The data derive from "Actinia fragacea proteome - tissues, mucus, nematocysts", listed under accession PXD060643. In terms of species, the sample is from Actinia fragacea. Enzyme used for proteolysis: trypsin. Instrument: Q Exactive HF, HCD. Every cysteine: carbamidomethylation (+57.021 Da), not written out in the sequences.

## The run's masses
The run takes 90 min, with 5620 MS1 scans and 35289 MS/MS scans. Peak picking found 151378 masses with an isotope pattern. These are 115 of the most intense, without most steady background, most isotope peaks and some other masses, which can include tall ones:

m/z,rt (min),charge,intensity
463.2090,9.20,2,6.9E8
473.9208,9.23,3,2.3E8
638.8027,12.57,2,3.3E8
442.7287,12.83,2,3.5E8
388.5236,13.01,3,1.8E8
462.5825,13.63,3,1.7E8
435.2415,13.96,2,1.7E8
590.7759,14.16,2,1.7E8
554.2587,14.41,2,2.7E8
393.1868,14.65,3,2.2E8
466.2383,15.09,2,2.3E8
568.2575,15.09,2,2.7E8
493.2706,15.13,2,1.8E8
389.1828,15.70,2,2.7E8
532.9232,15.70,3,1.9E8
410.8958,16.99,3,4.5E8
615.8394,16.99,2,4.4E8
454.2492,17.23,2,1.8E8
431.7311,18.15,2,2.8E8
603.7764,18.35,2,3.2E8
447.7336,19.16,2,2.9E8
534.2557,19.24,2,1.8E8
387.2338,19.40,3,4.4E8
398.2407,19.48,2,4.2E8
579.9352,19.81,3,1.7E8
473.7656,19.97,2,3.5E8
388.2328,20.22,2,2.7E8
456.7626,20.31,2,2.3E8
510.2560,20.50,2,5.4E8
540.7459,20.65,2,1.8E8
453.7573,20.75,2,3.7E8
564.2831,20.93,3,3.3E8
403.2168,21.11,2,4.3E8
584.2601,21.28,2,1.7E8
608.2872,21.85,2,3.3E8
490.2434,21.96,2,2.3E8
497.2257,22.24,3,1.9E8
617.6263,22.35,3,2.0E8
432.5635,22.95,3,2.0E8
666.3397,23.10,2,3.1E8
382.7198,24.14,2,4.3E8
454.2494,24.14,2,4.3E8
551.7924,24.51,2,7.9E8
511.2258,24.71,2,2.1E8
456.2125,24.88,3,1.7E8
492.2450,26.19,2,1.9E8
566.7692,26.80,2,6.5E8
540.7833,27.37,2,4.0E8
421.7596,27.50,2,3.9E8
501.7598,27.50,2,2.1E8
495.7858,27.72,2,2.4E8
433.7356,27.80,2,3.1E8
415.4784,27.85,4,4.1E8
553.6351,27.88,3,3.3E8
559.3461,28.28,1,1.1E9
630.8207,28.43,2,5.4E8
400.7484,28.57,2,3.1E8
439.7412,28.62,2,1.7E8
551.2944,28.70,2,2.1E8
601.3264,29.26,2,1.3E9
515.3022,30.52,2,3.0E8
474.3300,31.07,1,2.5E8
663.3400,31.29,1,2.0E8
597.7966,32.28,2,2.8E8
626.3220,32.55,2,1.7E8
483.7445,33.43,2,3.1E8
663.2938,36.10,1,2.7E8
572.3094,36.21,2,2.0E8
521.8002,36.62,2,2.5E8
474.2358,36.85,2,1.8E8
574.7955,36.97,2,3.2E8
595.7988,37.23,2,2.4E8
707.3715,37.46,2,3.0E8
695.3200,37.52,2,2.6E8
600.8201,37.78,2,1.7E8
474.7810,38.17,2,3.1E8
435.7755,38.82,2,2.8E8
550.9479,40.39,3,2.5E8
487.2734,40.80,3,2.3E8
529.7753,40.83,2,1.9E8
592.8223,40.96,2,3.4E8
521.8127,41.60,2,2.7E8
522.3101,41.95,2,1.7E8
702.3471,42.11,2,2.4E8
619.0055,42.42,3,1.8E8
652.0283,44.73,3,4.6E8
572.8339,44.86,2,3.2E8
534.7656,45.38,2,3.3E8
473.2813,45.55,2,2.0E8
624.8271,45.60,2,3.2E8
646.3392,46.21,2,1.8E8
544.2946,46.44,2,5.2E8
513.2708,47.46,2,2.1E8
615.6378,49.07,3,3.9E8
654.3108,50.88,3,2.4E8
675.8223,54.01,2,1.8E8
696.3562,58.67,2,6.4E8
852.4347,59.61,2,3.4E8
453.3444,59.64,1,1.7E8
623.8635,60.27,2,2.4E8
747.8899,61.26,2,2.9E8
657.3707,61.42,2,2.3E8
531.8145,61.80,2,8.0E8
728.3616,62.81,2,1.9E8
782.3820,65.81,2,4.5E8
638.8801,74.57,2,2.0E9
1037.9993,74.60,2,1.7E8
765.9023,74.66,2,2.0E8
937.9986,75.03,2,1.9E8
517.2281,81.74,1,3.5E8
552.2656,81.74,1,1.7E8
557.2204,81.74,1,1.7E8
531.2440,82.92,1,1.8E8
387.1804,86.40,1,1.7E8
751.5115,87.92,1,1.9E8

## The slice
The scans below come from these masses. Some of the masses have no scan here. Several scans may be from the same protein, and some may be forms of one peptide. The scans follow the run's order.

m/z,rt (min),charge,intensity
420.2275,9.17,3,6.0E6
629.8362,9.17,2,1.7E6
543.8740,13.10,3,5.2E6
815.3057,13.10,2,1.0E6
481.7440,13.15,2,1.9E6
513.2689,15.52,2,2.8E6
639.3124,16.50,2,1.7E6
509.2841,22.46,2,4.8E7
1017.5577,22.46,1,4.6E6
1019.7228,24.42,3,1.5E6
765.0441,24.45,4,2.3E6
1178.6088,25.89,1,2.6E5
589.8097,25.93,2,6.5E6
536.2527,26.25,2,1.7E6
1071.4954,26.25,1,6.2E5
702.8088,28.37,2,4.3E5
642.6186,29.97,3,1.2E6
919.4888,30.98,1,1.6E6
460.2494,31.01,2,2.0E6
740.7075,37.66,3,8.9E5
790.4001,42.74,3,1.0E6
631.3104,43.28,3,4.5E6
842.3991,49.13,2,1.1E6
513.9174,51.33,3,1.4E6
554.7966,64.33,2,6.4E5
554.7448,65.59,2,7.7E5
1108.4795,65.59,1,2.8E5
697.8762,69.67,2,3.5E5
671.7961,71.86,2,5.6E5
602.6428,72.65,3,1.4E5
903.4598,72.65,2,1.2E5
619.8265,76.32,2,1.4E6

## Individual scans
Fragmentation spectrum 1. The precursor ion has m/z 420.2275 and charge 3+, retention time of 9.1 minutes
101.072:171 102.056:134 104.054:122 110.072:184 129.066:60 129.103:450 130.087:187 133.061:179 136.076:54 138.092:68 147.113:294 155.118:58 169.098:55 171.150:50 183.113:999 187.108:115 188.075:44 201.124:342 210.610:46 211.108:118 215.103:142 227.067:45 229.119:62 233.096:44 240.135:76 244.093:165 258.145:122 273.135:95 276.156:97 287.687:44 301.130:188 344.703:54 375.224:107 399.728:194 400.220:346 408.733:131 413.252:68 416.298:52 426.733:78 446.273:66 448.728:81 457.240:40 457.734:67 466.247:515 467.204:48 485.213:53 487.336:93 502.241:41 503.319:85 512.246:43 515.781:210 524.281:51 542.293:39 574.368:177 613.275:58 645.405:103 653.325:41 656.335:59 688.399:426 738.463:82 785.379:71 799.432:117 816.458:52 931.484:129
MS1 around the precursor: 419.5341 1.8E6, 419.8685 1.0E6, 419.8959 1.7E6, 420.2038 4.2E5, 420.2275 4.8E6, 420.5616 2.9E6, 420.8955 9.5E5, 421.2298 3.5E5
Peptide call: EVVDQGQKVEK
Conf.: near certain
Fragment ions: 147.113 y1 | 276.156 y2 | 375.224 y3 | 503.319 y4 | 688.399 y6 | 344.703 y6^2 | 816.458 y7 | 408.733 y7^2 | 931.484 y8 | 466.247 y8^2 | 515.781 y9^2 | 229.119 b2 | 129.103 y1-H2O | 130.087 y1-NH3 | 258.145 y2-H2O | 799.432 y7-NH3 | 399.728 y7-H2O^2 | 400.220 y7-NH3^2 | 457.240 y8-H2O^2 | 457.734 y8-NH3^2 | 211.108 b2-H2O | 102.056 a1 | 201.124 a2 | 187.108 internal VD-CO | 215.103 internal VD | 244.093 internal DQ | 413.252 internal GQKV | 101.072 immonium Q

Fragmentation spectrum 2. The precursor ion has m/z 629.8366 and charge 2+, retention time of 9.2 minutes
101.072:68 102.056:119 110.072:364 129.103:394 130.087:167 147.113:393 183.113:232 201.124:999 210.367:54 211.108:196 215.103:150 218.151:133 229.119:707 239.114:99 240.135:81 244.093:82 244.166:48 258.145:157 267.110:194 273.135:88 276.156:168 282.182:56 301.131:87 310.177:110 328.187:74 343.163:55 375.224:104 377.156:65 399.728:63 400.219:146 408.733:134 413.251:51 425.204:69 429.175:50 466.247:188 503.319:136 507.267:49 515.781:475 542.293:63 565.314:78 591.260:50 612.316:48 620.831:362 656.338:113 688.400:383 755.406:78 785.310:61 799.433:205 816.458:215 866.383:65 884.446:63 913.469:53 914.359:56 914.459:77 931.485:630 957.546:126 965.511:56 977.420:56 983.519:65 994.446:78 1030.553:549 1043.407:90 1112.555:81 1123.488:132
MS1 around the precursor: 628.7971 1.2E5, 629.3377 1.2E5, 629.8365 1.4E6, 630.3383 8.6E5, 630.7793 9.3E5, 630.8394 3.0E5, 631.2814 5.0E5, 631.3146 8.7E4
The same neutral mass as scan 1, at another charge and at about the same time. Recurring here: that scan's y3, y4, y6, y7, y7^2, y8, y8^2 and y9^2.
Peptide call: EVVDQGQKVEK
Conf.: near certain
Fragment ions: 147.113 y1 | 276.156 y2 | 375.224 y3 | 503.319 y4 | 688.400 y6 | 816.458 y7 | 408.733 y7^2 | 931.485 y8 | 466.247 y8^2 | 1030.553 y9 | 515.781 y9^2 | 565.314 y10^2 | 229.119 b2 | 328.187 b3 | 884.446 b8 | 983.519 b9 | 1112.555 b10 | 129.103 y1-H2O | 130.087 y1-NH3 | 258.145 y2-H2O | 799.433 y7-NH3 | 399.728 y7-H2O^2 | 400.219 y7-NH3^2 | 913.469 y8-H2O | 914.459 y8-NH3 | 507.267 y9-NH3^2 | 211.108 b2-H2O | 310.177 b3-H2O | 425.204 b4-H2O | 965.511 b9-H2O | 102.056 a1 | 201.124 a2 | 620.831 precursor-H2O^2 | 215.103 internal VD | 244.093 internal DQ | 343.163 internal VDQ | 413.251 internal GQKV | 429.175 internal DQGQ | 101.072 immonium Q

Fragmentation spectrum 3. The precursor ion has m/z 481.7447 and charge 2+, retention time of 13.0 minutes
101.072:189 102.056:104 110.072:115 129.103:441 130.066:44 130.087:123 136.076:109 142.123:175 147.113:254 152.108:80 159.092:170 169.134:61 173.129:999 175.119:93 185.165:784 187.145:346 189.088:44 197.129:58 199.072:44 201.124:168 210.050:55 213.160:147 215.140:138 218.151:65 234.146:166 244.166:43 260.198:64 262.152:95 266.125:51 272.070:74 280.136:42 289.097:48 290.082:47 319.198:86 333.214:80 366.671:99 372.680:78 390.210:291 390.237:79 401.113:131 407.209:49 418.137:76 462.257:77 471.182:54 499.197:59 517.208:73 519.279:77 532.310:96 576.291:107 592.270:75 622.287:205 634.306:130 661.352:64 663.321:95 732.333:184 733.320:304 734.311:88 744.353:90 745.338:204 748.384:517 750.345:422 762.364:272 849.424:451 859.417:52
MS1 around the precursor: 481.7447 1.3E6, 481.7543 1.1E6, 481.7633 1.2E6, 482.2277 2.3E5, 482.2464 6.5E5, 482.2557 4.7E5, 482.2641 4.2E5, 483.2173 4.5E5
Peptide call: SIQDEATAK
Conf.: near certain
Fragment ions: 147.113 y1 | 218.151 y2 | 319.198 y3 | 390.237 y4 | 519.279 y5 | 634.306 y6 | 762.364 y7 | 201.124 b2 | 745.338 b7 | 129.103 y1-H2O | 130.087 y1-NH3 | 744.353 y7-H2O | 372.680 y7-H2O^2 | 173.129 a2 | 101.072 immonium Q | 102.056 immonium E

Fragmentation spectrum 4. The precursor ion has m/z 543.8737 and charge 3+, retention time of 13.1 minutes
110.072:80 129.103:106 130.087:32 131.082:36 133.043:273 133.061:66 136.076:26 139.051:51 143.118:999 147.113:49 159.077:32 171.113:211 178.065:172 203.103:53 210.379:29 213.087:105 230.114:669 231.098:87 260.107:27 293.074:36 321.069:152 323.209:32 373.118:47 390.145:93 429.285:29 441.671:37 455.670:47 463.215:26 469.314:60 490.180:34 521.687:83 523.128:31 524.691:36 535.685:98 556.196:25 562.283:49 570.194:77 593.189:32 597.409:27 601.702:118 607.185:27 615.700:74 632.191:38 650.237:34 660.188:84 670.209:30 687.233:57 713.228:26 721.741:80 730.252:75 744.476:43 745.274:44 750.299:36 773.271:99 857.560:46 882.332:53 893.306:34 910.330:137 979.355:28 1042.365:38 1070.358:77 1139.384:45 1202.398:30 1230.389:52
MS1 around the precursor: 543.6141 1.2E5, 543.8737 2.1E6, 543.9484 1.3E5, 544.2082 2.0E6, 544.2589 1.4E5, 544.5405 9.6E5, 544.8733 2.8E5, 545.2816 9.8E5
Peptide call: AVCCSDHIHCCPN
Conf.: near certain
Fragment ions: 133.061 y1 | 230.114 y2 | 390.145 y3 | 687.233 y5 | 650.237 y10^2 | 730.252 y11^2 | 171.113 b2 | 213.087 y2-NH3 | 373.118 y3-NH3 | 670.209 y5-NH3 | 721.741 y11-NH3^2 | 143.118 a2 | 260.107 internal VC | 293.074 internal CC-CO | 321.069 internal CC | 523.128 internal CCSD | 110.072 immonium H | 133.043 immonium C(cam)

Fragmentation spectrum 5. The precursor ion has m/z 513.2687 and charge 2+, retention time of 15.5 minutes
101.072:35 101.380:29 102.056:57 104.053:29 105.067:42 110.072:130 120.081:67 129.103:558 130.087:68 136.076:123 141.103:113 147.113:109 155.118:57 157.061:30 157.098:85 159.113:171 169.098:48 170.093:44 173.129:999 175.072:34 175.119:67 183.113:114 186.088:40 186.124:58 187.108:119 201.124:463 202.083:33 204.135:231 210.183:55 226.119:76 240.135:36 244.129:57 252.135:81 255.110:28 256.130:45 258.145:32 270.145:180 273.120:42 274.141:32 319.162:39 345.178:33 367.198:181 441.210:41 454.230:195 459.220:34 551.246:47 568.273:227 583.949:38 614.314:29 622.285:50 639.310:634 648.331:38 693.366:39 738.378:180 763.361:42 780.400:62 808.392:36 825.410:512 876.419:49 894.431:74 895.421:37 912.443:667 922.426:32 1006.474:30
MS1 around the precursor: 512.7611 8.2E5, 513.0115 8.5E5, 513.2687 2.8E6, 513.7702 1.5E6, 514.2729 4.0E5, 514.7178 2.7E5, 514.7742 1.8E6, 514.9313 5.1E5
Peptide call: ISSVANSYGK
Conf.: near certain
Fragment ions: 147.113 y1 | 204.135 y2 | 367.198 y3 | 454.230 y4 | 568.273 y5 | 639.310 y6 | 738.378 y7 | 825.410 y8 | 912.443 y9 | 201.124 b2 | 129.103 y1-H2O | 130.087 y1-NH3 | 186.124 y2-H2O | 187.108 y2-NH3 | 551.246 y5-NH3 | 622.285 y6-NH3 | 808.392 y8-NH3 | 894.431 y9-H2O | 895.421 y9-NH3 | 183.113 b2-H2O | 270.145 b3-H2O | 173.129 a2 | 157.061 internal SS-H2O | 175.072 internal SS | 186.088 internal AN | 202.083 internal NS | 240.135 internal SVA-H2O | 255.110 internal ANS-H2O | 256.130 internal SSV-H2O | 258.145 internal SVA | 273.120 internal ANS | 274.141 internal SSV | 345.178 internal SSVA | 136.076 immonium Y

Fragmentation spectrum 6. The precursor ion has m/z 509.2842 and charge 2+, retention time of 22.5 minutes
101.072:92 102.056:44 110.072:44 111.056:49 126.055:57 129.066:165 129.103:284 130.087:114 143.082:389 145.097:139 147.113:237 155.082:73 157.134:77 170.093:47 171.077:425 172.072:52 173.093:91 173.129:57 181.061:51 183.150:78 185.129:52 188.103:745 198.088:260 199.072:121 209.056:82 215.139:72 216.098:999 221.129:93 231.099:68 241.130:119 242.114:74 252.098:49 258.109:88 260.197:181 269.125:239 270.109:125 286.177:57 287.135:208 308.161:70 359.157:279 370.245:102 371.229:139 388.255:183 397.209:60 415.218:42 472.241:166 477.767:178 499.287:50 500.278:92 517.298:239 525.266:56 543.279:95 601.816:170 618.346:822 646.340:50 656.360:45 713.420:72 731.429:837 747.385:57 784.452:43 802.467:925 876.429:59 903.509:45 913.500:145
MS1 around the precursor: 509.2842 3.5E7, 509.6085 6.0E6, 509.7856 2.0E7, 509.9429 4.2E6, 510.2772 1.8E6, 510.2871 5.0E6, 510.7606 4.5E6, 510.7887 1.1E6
Peptide call: NTALTEQLK
Conf.: near certain
Fragment ions: 147.113 y1 | 260.197 y2 | 388.255 y3 | 517.298 y4 | 618.346 y5 | 731.429 y6 | 802.467 y7 | 903.509 y8 | 216.098 b2 | 287.135 b3 | 129.103 y1-H2O | 130.087 y1-NH3 | 370.245 y3-H2O | 371.229 y3-NH3 | 499.287 y4-H2O | 713.420 y6-H2O | 784.452 y7-H2O | 198.088 b2-H2O | 199.072 b2-NH3 | 269.125 b3-H2O | 270.109 b3-NH3 | 188.103 a2 | 500.278 precursor-H2O^2 | 145.097 internal TA-CO | 155.082 internal TA-H2O | 157.134 internal AL-CO | 173.093 internal TA | 185.129 internal AL | 215.139 internal LT | 231.099 internal TE | 258.109 internal EQ | 286.177 internal TAL | 359.157 internal TEQ | 415.218 internal ALTE | 472.241 internal LTEQ | 101.072 immonium Q | 102.056 immonium E

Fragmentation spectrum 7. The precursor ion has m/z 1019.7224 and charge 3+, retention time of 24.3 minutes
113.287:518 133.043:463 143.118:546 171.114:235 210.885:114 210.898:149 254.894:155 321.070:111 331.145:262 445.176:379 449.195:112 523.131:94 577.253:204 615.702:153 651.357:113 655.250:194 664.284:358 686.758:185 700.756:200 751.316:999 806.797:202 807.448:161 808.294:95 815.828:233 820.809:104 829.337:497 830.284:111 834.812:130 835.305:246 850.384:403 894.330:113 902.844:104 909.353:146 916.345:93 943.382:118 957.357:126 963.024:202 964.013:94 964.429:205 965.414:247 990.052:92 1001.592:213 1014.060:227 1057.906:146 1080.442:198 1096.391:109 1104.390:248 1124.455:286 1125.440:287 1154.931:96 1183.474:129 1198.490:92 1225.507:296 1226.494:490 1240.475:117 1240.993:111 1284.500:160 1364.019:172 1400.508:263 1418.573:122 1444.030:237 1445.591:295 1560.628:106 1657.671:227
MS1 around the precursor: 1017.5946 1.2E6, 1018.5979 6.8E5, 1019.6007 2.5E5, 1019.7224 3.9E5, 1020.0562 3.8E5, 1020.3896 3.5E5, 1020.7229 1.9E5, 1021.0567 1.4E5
Compared with scan 4, this peptide measures about 1427.55 Da heavier. The peaks in common include scan 4's b2. Moved by the same mass, divided by the ion's charge: scan 4's y1 to 1560.628 (y14 here), y2 to 1657.671 (y15 here), y10^2 to 1364.019 (y23^2 here), y11^2 to 1444.030 (y24^2 here).
Peptide call: AVCCSDHIHCCPNGYTCDVSSGACNR
Conf.: near certain
Fragment ions: 449.195 y3 | 577.253 y5 | 664.284 y6 | 751.316 y7 | 850.384 y8 | 965.414 y9 | 1125.440 y10 | 1226.494 y11 | 1560.628 y14 | 1657.671 y15 | 829.337 y15^2 | 909.353 y16^2 | 1057.906 y18^2 | 1364.019 y23^2 | 1444.030 y24^2 | 963.024 y24^3 | 171.114 b2 | 331.145 b3 | 830.284 b7 | 943.382 b8 | 1080.442 b9 | 1240.475 b10 | 1400.508 b11 | 700.756 b11^2 | 834.812 b14^2 | 916.345 b15^2 | 1104.390 b18^2 | 686.758 y12-NH3^2 | 143.118 a2 | 1014.060 precursor-NH3^3 | 321.070 internal CC | 523.131 internal CCSD | 133.043 immonium C(cam)

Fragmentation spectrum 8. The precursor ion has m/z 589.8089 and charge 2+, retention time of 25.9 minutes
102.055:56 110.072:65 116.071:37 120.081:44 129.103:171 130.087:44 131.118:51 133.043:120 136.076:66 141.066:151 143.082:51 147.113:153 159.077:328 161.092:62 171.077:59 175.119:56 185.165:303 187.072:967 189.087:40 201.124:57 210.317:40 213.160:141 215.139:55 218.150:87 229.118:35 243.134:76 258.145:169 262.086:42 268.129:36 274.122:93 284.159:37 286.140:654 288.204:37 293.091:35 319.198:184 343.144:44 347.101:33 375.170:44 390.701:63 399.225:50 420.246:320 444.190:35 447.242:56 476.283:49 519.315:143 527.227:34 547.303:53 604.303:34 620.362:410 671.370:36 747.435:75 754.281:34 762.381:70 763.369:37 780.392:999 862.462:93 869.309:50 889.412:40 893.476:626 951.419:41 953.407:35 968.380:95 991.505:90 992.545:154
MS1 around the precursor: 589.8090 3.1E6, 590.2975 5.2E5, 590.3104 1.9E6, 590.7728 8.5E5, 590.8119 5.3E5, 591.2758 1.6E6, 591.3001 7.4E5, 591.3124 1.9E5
Peptide call: GEVLCTVTTAK
Conf.: near certain
Fragment ions: 147.113 y1 | 218.150 y2 | 319.198 y3 | 420.246 y4 | 519.315 y5 | 620.362 y6 | 780.392 y7 | 390.701 y7^2 | 893.476 y8 | 447.242 y8^2 | 992.545 y9 | 187.072 b2 | 286.140 b3 | 399.225 b4 | 129.103 y1-H2O | 130.087 y1-NH3 | 201.124 y2-NH3 | 762.381 y7-H2O | 763.369 y7-NH3 | 268.129 b3-H2O | 159.077 a2 | 258.145 a3 | 185.165 internal VL-CO | 213.160 internal VL | 229.118 internal EV | 262.086 internal CT | 274.122 internal LC | 375.170 internal LCT | 102.055 immonium E | 133.043 immonium C(cam)

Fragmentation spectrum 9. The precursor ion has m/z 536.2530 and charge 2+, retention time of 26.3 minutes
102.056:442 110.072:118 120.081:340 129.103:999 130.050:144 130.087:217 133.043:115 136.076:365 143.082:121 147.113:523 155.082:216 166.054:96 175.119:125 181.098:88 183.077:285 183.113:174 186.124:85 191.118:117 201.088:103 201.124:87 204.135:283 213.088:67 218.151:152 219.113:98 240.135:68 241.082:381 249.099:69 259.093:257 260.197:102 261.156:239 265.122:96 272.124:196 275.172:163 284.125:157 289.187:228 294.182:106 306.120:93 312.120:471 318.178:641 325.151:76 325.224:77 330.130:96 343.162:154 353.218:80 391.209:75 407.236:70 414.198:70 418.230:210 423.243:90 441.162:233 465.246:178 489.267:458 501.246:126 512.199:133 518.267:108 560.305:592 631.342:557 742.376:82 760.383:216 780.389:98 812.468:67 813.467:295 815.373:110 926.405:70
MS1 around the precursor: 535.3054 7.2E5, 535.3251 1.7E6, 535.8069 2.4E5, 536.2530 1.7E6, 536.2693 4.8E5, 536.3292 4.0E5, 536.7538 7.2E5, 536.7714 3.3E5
Peptide call: [Gln->pyro-Glu]-QAEEAAAEAAK
Conf.: near certain
Fragment ions: 147.113 y1 | 218.151 y2 | 289.187 y3 | 418.230 y4 | 489.267 y5 | 560.305 y6 | 631.342 y7 | 760.383 y8 | 183.077 b2 | 312.120 b3 | 441.162 b4 | 512.199 b5 | 129.103 y1-H2O | 130.087 y1-NH3 | 201.124 y2-NH3 | 742.376 y8-H2O | 155.082 a2 | 284.125 a3 | 272.124 internal EAA | 330.130 internal AEE | 343.162 internal EAAA | 102.056 immonium E

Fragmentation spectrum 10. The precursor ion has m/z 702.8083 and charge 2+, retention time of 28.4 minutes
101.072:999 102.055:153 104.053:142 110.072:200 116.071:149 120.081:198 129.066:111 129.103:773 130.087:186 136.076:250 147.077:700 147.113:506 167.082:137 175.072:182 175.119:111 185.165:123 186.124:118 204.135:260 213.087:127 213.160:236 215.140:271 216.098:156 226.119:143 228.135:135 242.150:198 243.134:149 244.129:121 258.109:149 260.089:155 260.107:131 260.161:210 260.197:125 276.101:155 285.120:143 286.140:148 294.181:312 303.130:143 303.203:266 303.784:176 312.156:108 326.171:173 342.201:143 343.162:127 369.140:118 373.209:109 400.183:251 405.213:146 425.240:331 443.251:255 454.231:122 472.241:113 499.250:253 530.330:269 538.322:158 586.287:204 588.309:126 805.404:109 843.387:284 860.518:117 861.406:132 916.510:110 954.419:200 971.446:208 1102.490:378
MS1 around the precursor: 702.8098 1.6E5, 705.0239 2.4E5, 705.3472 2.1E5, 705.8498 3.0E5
Peptide call: SSQMQEQYEFK
Conf.: near certain
Fragment ions: 147.113 y1 | 294.181 y2 | 586.287 y4 | 843.387 y6 | 971.446 y7 | 1102.490 y8 | 175.072 b2 | 303.130 b3 | 129.103 y1-H2O | 130.087 y1-NH3 | 405.213 y3-H2O | 954.419 y7-NH3 | 285.120 b3-H2O | 147.077 a2 | 101.072 immonium Q | 102.055 immonium E | 104.053 immonium M | 120.081 immonium F | 136.076 immonium Y

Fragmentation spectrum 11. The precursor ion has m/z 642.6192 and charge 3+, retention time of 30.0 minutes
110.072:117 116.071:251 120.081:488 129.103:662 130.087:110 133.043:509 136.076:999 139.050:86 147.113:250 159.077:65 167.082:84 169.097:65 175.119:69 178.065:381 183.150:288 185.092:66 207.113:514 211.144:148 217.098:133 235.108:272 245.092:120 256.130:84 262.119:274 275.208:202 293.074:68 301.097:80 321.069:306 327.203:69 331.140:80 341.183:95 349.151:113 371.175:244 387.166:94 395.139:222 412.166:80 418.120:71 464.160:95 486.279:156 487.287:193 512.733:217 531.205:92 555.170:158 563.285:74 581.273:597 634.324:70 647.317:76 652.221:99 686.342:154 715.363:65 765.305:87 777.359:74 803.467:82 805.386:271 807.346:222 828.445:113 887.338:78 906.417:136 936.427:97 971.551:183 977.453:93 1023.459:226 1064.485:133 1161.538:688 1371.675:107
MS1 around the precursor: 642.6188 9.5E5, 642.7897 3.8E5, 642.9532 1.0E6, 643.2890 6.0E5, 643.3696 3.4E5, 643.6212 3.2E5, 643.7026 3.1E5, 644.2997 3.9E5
Peptide call: YACCPLPSAVCCPDKK
Conf.: near certain
Fragment ions: 147.113 y1 | 275.208 y2 | 487.287 y4 | 647.317 y5 | 807.346 y6 | 906.417 y7 | 977.453 y8 | 1064.485 y9 | 1161.538 y10 | 581.273 y10^2 | 1371.675 y12 | 686.342 y12^2 | 235.108 b2 | 395.139 b3 | 555.170 b4 | 652.221 b5 | 765.305 b6 | 129.103 y1-H2O | 130.087 y1-NH3 | 217.098 b2-H2O | 207.113 a2 | 159.077 internal SA | 167.082 internal PS-H2O | 183.150 internal PL-CO | 185.092 internal PS | 211.144 internal PL | 256.130 internal PSA | 293.074 internal CC-CO | 321.069 internal CC | 341.183 internal PDK | 371.175 internal CPL | 418.120 internal CCP | 531.205 internal CCPL | 133.043 immonium C(cam) | 136.076 immonium Y

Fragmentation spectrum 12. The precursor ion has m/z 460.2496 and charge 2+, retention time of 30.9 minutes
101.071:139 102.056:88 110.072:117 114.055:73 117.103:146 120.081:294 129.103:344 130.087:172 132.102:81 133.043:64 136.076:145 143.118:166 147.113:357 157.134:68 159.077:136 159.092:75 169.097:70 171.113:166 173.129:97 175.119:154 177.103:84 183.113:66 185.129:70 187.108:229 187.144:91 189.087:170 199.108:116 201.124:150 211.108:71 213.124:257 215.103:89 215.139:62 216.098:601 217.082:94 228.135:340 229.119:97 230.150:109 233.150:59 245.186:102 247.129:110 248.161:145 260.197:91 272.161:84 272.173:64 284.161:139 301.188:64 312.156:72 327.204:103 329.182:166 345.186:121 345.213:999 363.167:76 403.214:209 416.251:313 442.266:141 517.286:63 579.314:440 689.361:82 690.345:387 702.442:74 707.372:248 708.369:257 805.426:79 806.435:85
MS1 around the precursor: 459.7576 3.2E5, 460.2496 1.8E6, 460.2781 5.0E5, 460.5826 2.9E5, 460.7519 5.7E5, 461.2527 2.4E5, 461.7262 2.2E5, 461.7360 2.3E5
Peptide call: [Acetyl]-AVQYAPTK
Conf.: near certain
Fragment ions: 147.113 y1 | 248.161 y2 | 345.213 y3 | 416.251 y4 | 579.314 y5 | 707.372 y6 | 806.435 y7 | 114.055 b1 | 213.124 b2 | 129.103 y1-H2O | 130.087 y1-NH3 | 230.150 y2-H2O | 327.204 y3-H2O | 689.361 y6-H2O | 690.345 y6-NH3 | 345.186 y6-H2O^2 | 185.129 a2 | 363.167 internal QYA | 101.071 immonium Q | 136.076 immonium Y

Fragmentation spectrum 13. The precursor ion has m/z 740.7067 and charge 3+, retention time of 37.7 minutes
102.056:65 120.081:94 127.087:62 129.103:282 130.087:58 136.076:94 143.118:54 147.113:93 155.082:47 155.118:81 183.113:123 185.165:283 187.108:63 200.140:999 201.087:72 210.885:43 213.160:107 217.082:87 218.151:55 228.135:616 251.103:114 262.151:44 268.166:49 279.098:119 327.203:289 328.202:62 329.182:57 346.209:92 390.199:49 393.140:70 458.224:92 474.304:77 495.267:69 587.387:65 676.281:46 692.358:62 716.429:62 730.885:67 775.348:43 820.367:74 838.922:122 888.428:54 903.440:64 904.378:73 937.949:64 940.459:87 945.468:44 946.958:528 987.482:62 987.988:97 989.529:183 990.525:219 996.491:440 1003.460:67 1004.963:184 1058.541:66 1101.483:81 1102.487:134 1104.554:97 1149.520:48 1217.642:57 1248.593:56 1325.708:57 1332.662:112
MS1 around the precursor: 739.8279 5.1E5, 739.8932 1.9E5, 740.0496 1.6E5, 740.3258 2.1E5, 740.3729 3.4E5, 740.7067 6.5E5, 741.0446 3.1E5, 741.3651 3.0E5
Peptide call: NLVSESEKDLDGSEELKQAK with an M+1 precursor
Conf.: near certain
Fragment ions: 147.113 y1 | 218.151 y2 | 346.209 y3 | 474.304 y4 | 587.387 y5 | 716.429 y6 | 989.529 y9 | 495.267 y9^2 | 1104.554 y10 | 1217.642 y11 | 1332.662 y12 | 730.885 y13^2 | 838.922 y15^2 | 903.440 y16^2 | 946.958 y17^2 | 996.491 y18^2 | 228.135 b2 | 327.203 b3 | 129.103 y1-H2O | 130.087 y1-NH3 | 329.182 y3-NH3 | 937.949 y17-H2O^2 | 987.482 y18-H2O^2 | 987.988 y18-NH3^2 | 200.140 a2 | 185.165 internal LV-CO | 187.108 internal VS | 213.160 internal LV | 217.082 internal SE | 102.056 immonium E | 990.525 y9+i

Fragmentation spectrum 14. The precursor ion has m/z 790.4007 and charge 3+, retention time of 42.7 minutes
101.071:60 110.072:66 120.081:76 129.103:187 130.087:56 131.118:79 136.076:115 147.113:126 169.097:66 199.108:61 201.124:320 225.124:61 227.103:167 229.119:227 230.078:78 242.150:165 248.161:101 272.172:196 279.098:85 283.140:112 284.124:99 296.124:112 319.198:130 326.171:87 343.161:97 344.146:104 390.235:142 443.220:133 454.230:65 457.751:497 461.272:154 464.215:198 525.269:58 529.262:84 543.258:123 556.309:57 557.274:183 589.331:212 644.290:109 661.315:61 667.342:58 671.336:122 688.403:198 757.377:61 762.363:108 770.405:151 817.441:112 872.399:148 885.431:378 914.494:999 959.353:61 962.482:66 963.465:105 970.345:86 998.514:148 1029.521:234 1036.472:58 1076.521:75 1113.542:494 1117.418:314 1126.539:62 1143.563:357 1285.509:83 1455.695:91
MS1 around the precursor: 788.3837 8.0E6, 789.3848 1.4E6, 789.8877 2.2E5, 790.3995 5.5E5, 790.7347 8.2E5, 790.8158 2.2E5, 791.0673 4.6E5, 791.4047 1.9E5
Peptide call: unknown

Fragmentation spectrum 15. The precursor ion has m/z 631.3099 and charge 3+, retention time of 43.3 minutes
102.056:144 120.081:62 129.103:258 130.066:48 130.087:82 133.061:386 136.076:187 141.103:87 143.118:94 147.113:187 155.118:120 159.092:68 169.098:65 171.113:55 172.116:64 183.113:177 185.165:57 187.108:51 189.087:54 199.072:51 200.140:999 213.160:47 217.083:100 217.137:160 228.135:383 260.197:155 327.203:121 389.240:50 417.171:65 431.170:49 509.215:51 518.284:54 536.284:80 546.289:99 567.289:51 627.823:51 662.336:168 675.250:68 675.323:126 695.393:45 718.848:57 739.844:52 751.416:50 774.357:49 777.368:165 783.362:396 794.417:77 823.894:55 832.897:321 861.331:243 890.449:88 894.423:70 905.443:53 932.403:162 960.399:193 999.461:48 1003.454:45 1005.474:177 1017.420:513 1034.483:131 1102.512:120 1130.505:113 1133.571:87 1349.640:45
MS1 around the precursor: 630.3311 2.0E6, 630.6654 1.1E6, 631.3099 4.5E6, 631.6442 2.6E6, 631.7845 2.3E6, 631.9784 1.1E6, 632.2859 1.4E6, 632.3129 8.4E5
Peptide call: NLVSESEKDLDGSEELK
Conf.: near certain
Fragment ions: 147.113 y1 | 260.197 y2 | 389.240 y3 | 518.284 y4 | 662.336 y6 | 777.368 y7 | 890.449 y8 | 1005.474 y9 | 1133.571 y10 | 567.289 y10^2 | 1349.640 y12 | 675.323 y12^2 | 739.844 y13^2 | 783.362 y14^2 | 832.897 y15^2 | 228.135 b2 | 327.203 b3 | 129.103 y1-H2O | 130.087 y1-NH3 | 774.357 y14-H2O^2 | 823.894 y15-H2O^2 | 200.140 a2 | 169.098 internal VS-H2O | 185.165 internal LV-CO | 187.108 internal VS | 189.087 internal SE-CO | 199.072 internal SE-H2O | 213.160 internal LV | 217.083 internal SE | 102.056 immonium E

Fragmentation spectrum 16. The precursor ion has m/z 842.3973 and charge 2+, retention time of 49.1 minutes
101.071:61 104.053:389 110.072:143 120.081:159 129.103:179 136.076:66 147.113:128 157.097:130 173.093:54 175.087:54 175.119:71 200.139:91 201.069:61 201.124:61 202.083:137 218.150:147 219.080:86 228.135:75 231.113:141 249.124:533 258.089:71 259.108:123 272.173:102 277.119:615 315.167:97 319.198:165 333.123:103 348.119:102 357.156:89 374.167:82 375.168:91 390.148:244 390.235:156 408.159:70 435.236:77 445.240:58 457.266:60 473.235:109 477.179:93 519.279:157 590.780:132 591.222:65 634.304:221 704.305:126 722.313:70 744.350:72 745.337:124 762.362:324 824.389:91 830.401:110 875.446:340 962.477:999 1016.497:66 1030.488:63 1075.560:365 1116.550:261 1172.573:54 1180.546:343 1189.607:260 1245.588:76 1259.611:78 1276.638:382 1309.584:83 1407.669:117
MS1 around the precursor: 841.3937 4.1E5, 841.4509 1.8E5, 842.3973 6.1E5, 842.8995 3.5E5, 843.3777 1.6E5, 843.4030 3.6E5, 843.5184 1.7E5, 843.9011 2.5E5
Compared with scan 3, this peptide measures about 721.31 Da heavier. The peaks in common include that scan's y1, y2, y3, y4, y5, y6 and y7.
Peptide call: EFMSNLSIQDEATAK
Conf.: near certain
Fragment ions: 147.113 y1 | 218.150 y2 | 319.198 y3 | 390.235 y4 | 519.279 y5 | 634.304 y6 | 762.362 y7 | 875.446 y8 | 962.477 y9 | 1075.560 y10 | 1189.607 y11 | 1276.638 y12 | 1407.669 y13 | 277.119 b2 | 408.159 b3 | 722.313 b6 | 129.103 y1-H2O | 200.139 y2-H2O | 201.124 y2-NH3 | 744.350 y7-H2O | 745.337 y7-NH3 | 473.235 y9-NH3^2 | 1172.573 y11-NH3 | 1259.611 y12-NH3 | 259.108 b2-H2O | 390.148 b3-H2O | 477.179 b4-H2O | 591.222 b5-H2O | 704.305 b6-H2O | 249.124 a2 | 173.093 internal AT | 201.069 internal MS-H2O | 202.083 internal SN | 219.080 internal MS | 228.135 internal NL | 315.167 internal SNL | 333.123 internal MSN | 101.071 immonium Q | 104.053 immonium M | 120.081 immonium F

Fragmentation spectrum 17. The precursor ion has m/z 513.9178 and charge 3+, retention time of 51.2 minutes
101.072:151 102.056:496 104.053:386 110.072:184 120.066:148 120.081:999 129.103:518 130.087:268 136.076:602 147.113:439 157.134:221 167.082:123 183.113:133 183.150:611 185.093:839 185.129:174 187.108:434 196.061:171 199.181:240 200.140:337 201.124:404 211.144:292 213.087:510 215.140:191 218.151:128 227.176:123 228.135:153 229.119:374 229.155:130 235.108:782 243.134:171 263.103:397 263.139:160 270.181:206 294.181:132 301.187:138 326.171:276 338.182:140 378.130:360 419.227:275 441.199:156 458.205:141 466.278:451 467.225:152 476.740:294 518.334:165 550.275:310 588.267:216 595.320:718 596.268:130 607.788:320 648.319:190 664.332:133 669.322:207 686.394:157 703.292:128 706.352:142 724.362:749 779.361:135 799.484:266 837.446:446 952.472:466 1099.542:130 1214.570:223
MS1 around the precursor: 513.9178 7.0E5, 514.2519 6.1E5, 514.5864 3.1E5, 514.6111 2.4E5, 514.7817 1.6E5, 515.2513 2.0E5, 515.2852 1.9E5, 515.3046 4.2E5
Peptide call: no peptide assigned

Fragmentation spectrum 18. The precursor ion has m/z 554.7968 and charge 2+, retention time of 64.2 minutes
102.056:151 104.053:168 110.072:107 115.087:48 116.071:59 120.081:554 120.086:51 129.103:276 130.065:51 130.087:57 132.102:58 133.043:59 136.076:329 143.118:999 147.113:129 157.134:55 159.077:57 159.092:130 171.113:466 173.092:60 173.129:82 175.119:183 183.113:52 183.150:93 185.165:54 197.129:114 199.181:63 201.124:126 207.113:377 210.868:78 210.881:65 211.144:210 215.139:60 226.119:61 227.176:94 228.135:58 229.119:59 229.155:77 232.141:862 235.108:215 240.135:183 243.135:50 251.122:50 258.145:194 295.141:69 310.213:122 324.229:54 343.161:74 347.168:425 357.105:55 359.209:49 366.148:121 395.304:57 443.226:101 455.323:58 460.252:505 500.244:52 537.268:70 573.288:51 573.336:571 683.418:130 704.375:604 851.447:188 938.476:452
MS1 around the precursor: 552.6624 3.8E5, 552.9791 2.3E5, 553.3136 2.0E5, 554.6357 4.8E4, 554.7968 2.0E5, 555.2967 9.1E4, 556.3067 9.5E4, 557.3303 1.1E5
Peptide call: GISFMILN[Deamidated]GR
Conf.: near certain
Fragment ions: 175.119 y1 | 232.141 y2 | 347.168 y3 | 460.252 y4 | 573.336 y5 | 704.375 y6 | 851.447 y7 | 938.476 y8 | 171.113 b2 | 258.145 b3 | 443.226 y4-NH3 | 240.135 b3-H2O | 143.118 a2 | 173.129 internal IS-CO | 183.113 internal IS-H2O | 199.181 internal IL-CO | 201.124 internal IS | 207.113 internal SF-CO | 227.176 internal IL | 229.119 internal LN[Deamidated] | 235.108 internal SF | 366.148 internal SFM | 104.053 immonium M | 120.081 immonium F

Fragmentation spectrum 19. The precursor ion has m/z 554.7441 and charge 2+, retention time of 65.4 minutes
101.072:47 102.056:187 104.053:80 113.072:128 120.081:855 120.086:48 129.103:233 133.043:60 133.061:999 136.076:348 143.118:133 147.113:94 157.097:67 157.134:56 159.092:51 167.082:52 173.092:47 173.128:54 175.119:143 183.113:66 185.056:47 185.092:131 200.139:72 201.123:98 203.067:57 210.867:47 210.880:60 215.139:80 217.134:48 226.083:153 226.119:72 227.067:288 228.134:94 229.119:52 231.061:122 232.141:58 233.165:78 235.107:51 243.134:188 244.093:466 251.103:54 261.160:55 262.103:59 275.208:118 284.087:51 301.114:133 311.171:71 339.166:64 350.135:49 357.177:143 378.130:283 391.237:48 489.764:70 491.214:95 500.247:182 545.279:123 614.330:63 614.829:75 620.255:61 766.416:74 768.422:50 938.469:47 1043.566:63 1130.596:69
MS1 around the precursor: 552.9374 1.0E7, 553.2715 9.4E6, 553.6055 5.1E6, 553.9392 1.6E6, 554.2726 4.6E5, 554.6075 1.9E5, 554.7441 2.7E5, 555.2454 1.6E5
Peptide call: DDFLENIEN
Conf.: near certain
Fragment ions: 133.061 y1 | 262.103 y2 | 231.061 b2 | 378.130 b3 | 491.214 b4 | 620.255 b5 | 244.093 y2-H2O | 357.177 y3-H2O | 203.067 a2 | 350.135 a3 | 102.056 immonium E | 120.081 immonium F

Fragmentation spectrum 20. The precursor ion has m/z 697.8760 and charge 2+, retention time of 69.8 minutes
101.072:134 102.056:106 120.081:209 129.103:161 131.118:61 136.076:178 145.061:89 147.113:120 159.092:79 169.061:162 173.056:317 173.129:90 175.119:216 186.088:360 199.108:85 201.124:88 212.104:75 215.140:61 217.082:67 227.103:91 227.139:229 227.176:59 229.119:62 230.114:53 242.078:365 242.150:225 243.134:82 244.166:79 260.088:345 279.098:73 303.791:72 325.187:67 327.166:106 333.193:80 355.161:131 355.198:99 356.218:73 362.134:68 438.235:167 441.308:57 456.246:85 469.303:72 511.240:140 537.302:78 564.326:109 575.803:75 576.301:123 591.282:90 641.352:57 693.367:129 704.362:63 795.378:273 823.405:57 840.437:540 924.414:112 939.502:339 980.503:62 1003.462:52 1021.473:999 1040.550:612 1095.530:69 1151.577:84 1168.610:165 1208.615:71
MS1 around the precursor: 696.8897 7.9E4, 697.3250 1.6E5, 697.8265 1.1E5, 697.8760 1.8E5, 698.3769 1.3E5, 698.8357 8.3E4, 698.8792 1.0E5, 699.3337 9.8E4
Peptide call: [Acetyl]-ALQTVFENFKR
Conf.: near certain
Fragment ions: 175.119 y1 | 564.326 y4 | 693.367 y5 | 840.437 y6 | 939.502 y7 | 1040.550 y8 | 1168.610 y9 | 641.352 y10^2 | 227.139 b2 | 355.198 b3 | 456.246 b4 | 823.405 y6-NH3 | 1151.577 y9-NH3 | 575.803 y9-H2O^2 | 576.301 y9-NH3^2 | 438.235 b4-H2O | 537.302 b5-H2O | 101.072 immonium Q | 102.056 immonium E | 120.081 immonium F

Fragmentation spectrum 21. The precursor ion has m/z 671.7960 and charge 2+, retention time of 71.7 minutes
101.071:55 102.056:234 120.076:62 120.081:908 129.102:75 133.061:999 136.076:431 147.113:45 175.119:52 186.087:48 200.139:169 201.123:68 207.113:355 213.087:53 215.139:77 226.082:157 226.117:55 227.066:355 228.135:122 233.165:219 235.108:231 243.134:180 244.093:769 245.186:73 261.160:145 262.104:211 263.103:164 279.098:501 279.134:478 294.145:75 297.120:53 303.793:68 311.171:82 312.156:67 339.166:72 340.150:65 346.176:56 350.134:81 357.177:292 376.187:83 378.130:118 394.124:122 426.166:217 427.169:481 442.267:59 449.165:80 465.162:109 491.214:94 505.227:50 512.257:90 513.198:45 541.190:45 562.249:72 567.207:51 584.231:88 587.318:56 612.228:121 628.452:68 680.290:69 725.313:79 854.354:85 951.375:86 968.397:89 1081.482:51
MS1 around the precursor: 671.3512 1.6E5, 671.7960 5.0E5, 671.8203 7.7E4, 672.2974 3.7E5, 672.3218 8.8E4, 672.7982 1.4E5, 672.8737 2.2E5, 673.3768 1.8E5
Against scan 19, the neutral mass is about 234.10 Da heavier. The peaks in common include that scan's y1 and y2. Shifted by that mass: that scan's b2 to 465.162 (b4 here), b3 to 612.228 (b5 here), b4 to 725.313 (b6 here), b5 to 854.354 (b7 here).
Peptide call: AYDDFLENIEN
Conf.: near certain
Fragment ions: 133.061 y1 | 262.104 y2 | 235.108 b2 | 350.134 b3 | 465.162 b4 | 612.228 b5 | 725.313 b6 | 854.354 b7 | 968.397 b8 | 1081.482 b9 | 244.093 y2-H2O | 357.177 y3-H2O | 951.375 b8-NH3 | 207.113 a2 | 584.231 a5 | 200.139 internal NI-CO | 215.139 internal LE-CO | 228.135 internal NI | 233.165 internal FL-CO | 243.134 internal LE | 261.160 internal FL | 263.103 internal DF | 279.098 internal YD | 376.187 internal DFL | 378.130 internal DDF | 394.124 internal YDD | 491.214 internal DDFL | 505.227 internal DFLE | 541.190 internal YDDF | 102.056 immonium E | 120.081 immonium F | 136.076 immonium Y

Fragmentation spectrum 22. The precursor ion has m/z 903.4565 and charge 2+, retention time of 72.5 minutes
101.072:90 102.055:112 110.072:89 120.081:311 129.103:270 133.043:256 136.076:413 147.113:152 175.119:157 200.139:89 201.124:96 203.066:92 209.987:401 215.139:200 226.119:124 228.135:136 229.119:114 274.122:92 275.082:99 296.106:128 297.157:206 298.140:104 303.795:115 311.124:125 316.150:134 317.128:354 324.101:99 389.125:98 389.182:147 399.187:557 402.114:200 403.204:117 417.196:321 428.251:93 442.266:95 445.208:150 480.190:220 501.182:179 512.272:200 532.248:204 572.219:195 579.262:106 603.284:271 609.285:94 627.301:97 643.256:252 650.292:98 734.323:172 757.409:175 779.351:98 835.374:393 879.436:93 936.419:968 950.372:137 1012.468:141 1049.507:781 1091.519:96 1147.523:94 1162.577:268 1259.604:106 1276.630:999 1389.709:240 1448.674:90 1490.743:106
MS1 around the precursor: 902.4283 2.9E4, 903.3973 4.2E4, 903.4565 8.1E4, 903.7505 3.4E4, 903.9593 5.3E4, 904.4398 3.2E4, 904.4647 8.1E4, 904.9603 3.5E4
Peptide call: SDLTINLLTTMAENNR
Conf.: near certain
Fragment ions: 175.119 y1 | 403.204 y3 | 532.248 y4 | 603.284 y5 | 734.323 y6 | 835.374 y7 | 936.419 y8 | 1049.507 y9 | 1162.577 y10 | 1276.630 y11 | 1389.709 y12 | 1490.743 y13 | 203.066 b2 | 316.150 b3 | 417.196 b4 | 757.409 b7 | 1259.604 y11-NH3 | 298.140 b3-H2O | 399.187 b4-H2O | 512.272 b5-H2O | 627.301 b6-NH3 | 200.139 internal IN-CO | 201.124 internal DL-CO | 215.139 internal LT | 228.135 internal IN | 229.119 internal DL | 442.266 internal LTIN | 102.055 immonium E

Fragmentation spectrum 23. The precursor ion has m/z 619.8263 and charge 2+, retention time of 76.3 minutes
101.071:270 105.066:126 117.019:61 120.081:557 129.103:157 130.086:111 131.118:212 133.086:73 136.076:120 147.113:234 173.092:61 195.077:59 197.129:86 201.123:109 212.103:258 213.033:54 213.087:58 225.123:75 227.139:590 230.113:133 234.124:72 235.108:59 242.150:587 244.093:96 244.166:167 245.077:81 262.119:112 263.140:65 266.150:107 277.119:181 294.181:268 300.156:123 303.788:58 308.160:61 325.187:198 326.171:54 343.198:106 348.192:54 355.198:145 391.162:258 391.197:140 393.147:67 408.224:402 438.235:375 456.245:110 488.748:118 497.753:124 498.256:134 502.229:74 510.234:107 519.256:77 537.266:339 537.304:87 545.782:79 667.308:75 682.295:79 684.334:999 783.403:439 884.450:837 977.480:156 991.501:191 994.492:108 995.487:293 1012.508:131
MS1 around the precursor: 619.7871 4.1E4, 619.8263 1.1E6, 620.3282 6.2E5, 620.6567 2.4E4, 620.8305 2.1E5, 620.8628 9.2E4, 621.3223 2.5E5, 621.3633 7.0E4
Relative to scan 20, the neutral mass is about 156.10 Da lighter. Recurring here: scan 20's b2, b3 and b4. Moved by the same mass: that scan's y4 to 408.224 (y3 here), y5 to 537.266 (y4 here), y6 to 684.334 (y5 here), y7 to 783.403 (y6 here), y8 to 884.450 (y7 here).
Peptide call: [Acetyl]-ALQTVFENFK
Conf.: near certain
Fragment ions: 147.113 y1 | 294.181 y2 | 408.224 y3 | 537.266 y4 | 684.334 y5 | 783.403 y6 | 884.450 y7 | 1012.508 y8 | 227.139 b2 | 355.198 b3 | 456.245 b4 | 129.103 y1-H2O | 130.086 y1-NH3 | 391.197 y3-NH3 | 519.256 y4-H2O | 667.308 y5-NH3 | 994.492 y8-H2O | 995.487 y8-NH3 | 497.753 y8-H2O^2 | 438.235 b4-H2O | 537.304 b5-H2O | 201.123 internal TV | 212.103 internal QT-H2O | 230.113 internal QT | 234.124 internal NF-CO | 242.150 internal LQ | 244.093 internal EN | 262.119 internal NF | 277.119 internal FE | 325.187 internal LQT-H2O | 343.198 internal LQT | 348.192 internal TVF | 391.162 internal FEN | 101.071 immonium Q | 120.081 immonium F | 498.256 y8-H2O^2+i

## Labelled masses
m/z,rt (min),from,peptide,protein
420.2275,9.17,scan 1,EVVDQGQKVEK,Tubulin-specific chaperone A (A0A6P8J110)
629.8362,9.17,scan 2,EVVDQGQKVEK,Tubulin-specific chaperone A (A0A6P8J110)
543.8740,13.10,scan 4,AVCCSDHIHCCPN,Progranulin-like (A0A6P8IC93)
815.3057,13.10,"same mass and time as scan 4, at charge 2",AVCCSDHIHCCPN,Progranulin-like (A0A6P8IC93)
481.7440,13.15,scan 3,SIQDEATAK,Flagellar radial spoke protein 2-like (A0A6P8INH3)
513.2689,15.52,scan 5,ISSVANSYGK,Oligomycin sensitivity conferral protein (A0A6P8IVB4)
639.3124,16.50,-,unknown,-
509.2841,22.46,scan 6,NTALTEQLK,Flagellar radial spoke protein 2-like (A0A6P8INH3)
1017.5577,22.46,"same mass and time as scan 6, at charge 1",NTALTEQLK,Flagellar radial spoke protein 2-like (A0A6P8INH3)
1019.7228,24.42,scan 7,AVCCSDHIHCCPNGYTCDVSSGACNR,Progranulin-like (A0A6P8IC93)
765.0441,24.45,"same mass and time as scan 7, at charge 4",AVCCSDHIHCCPNGYTCDVSSGACNR,Progranulin-like (A0A6P8IC93)
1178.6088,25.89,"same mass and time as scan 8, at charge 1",GEVLCTVTTAK,Oligomycin sensitivity conferral protein (A0A6P8IVB4)
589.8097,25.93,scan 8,GEVLCTVTTAK,Oligomycin sensitivity conferral protein (A0A6P8IVB4)
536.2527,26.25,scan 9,[Gln->pyro-Glu]-QAEEAAAEAAK,Flagellar radial spoke protein 2-like (A0A6P8INH3)
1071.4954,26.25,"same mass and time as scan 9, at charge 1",[Gln->pyro-Glu]-QAEEAAAEAAK,Flagellar radial spoke protein 2-like (A0A6P8INH3)
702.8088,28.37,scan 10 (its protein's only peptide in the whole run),SSQMQEQYEFK,Transport and Golgi organization protein 1 homolog isoform X1 (A0A6P8I807) (rests on one peptide)
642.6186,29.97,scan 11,YACCPLPSAVCCPDKK,Progranulin-like (A0A6P8IC93)
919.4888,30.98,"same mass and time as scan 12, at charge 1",[Acetyl]-AVQYAPTK,Claspin-like (A0A6P8HR02)
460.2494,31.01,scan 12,[Acetyl]-AVQYAPTK,Claspin-like (A0A6P8HR02)
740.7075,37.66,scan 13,NLVSESEKDLDGSEELKQAK with an M+1 precursor,Tubulin-specific chaperone A (A0A6P8J110)
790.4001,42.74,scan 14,unknown,-
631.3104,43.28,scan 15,NLVSESEKDLDGSEELK,Tubulin-specific chaperone A (A0A6P8J110)
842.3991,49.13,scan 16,EFMSNLSIQDEATAK,Flagellar radial spoke protein 2-like (A0A6P8INH3)
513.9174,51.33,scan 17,unknown,-
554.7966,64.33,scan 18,GISFMILN[Deamidated]GR,Selenoprotein P-like (A0A6P8IHY5)
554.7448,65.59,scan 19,DDFLENIEN,Glycine cleavage system H protein (A0A6P8IEL1)
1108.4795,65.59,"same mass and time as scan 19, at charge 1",DDFLENIEN,Glycine cleavage system H protein (A0A6P8IEL1)
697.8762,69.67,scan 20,[Acetyl]-ALQTVFENFKR,Dual serine/threonine and tyrosine protein kinase (A0A6P8J227)
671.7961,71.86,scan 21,AYDDFLENIEN,Glycine cleavage system H protein (A0A6P8IEL1)
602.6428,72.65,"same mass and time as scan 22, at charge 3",SDLTINLLTTMAENNR,Oligomycin sensitivity conferral protein (A0A6P8IVB4)
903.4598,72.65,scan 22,SDLTINLLTTMAENNR,Oligomycin sensitivity conferral protein (A0A6P8IVB4)
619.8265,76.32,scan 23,[Acetyl]-ALQTVFENFK,Dual serine/threonine and tyrosine protein kinase (A0A6P8J227)

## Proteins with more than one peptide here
- Scans 1, 2, 13 and 15: 3 peptides of Tubulin-specific chaperone A (LOC116307163, A0A6P8J110, Actinia tenebrosa). These scans cover residues 32-42 and 83-102 of its 112 residues.
- Scans 3, 6, 9 and 16: 4 peptides of Flagellar radial spoke protein 2-like (LOC116303235, A0A6P8INH3, Actinia tenebrosa). These scans cover residues 28-36, 48-62 and 148-158 of its 187 residues.
- Scans 4, 7 and 11: 3 peptides of Progranulin-like (LOC116298313, A0A6P8IC93, Actinia tenebrosa). These scans cover residues 154-179 and 306-321 of its 437 residues.
- Scans 5, 8 and 22: 3 peptides of Oligomycin sensitivity conferral protein (LOC116305289, A0A6P8IVB4, Actinia tenebrosa). These scans cover residues 109-124, 128-137 and 144-154 of its 220 residues.
- Scans 19 and 21: 2 peptides of Glycine cleavage system H protein (LOC116300604, A0A6P8IEL1, Actinia tenebrosa). These scans cover residues 157-167 of its 167 residues.
- Scans 20 and 23: 2 peptides of Dual serine/threonine and tyrosine protein kinase (LOC116307807, A0A6P8J227, Actinia tenebrosa). These scans cover residues 2-12 of its 960 residues.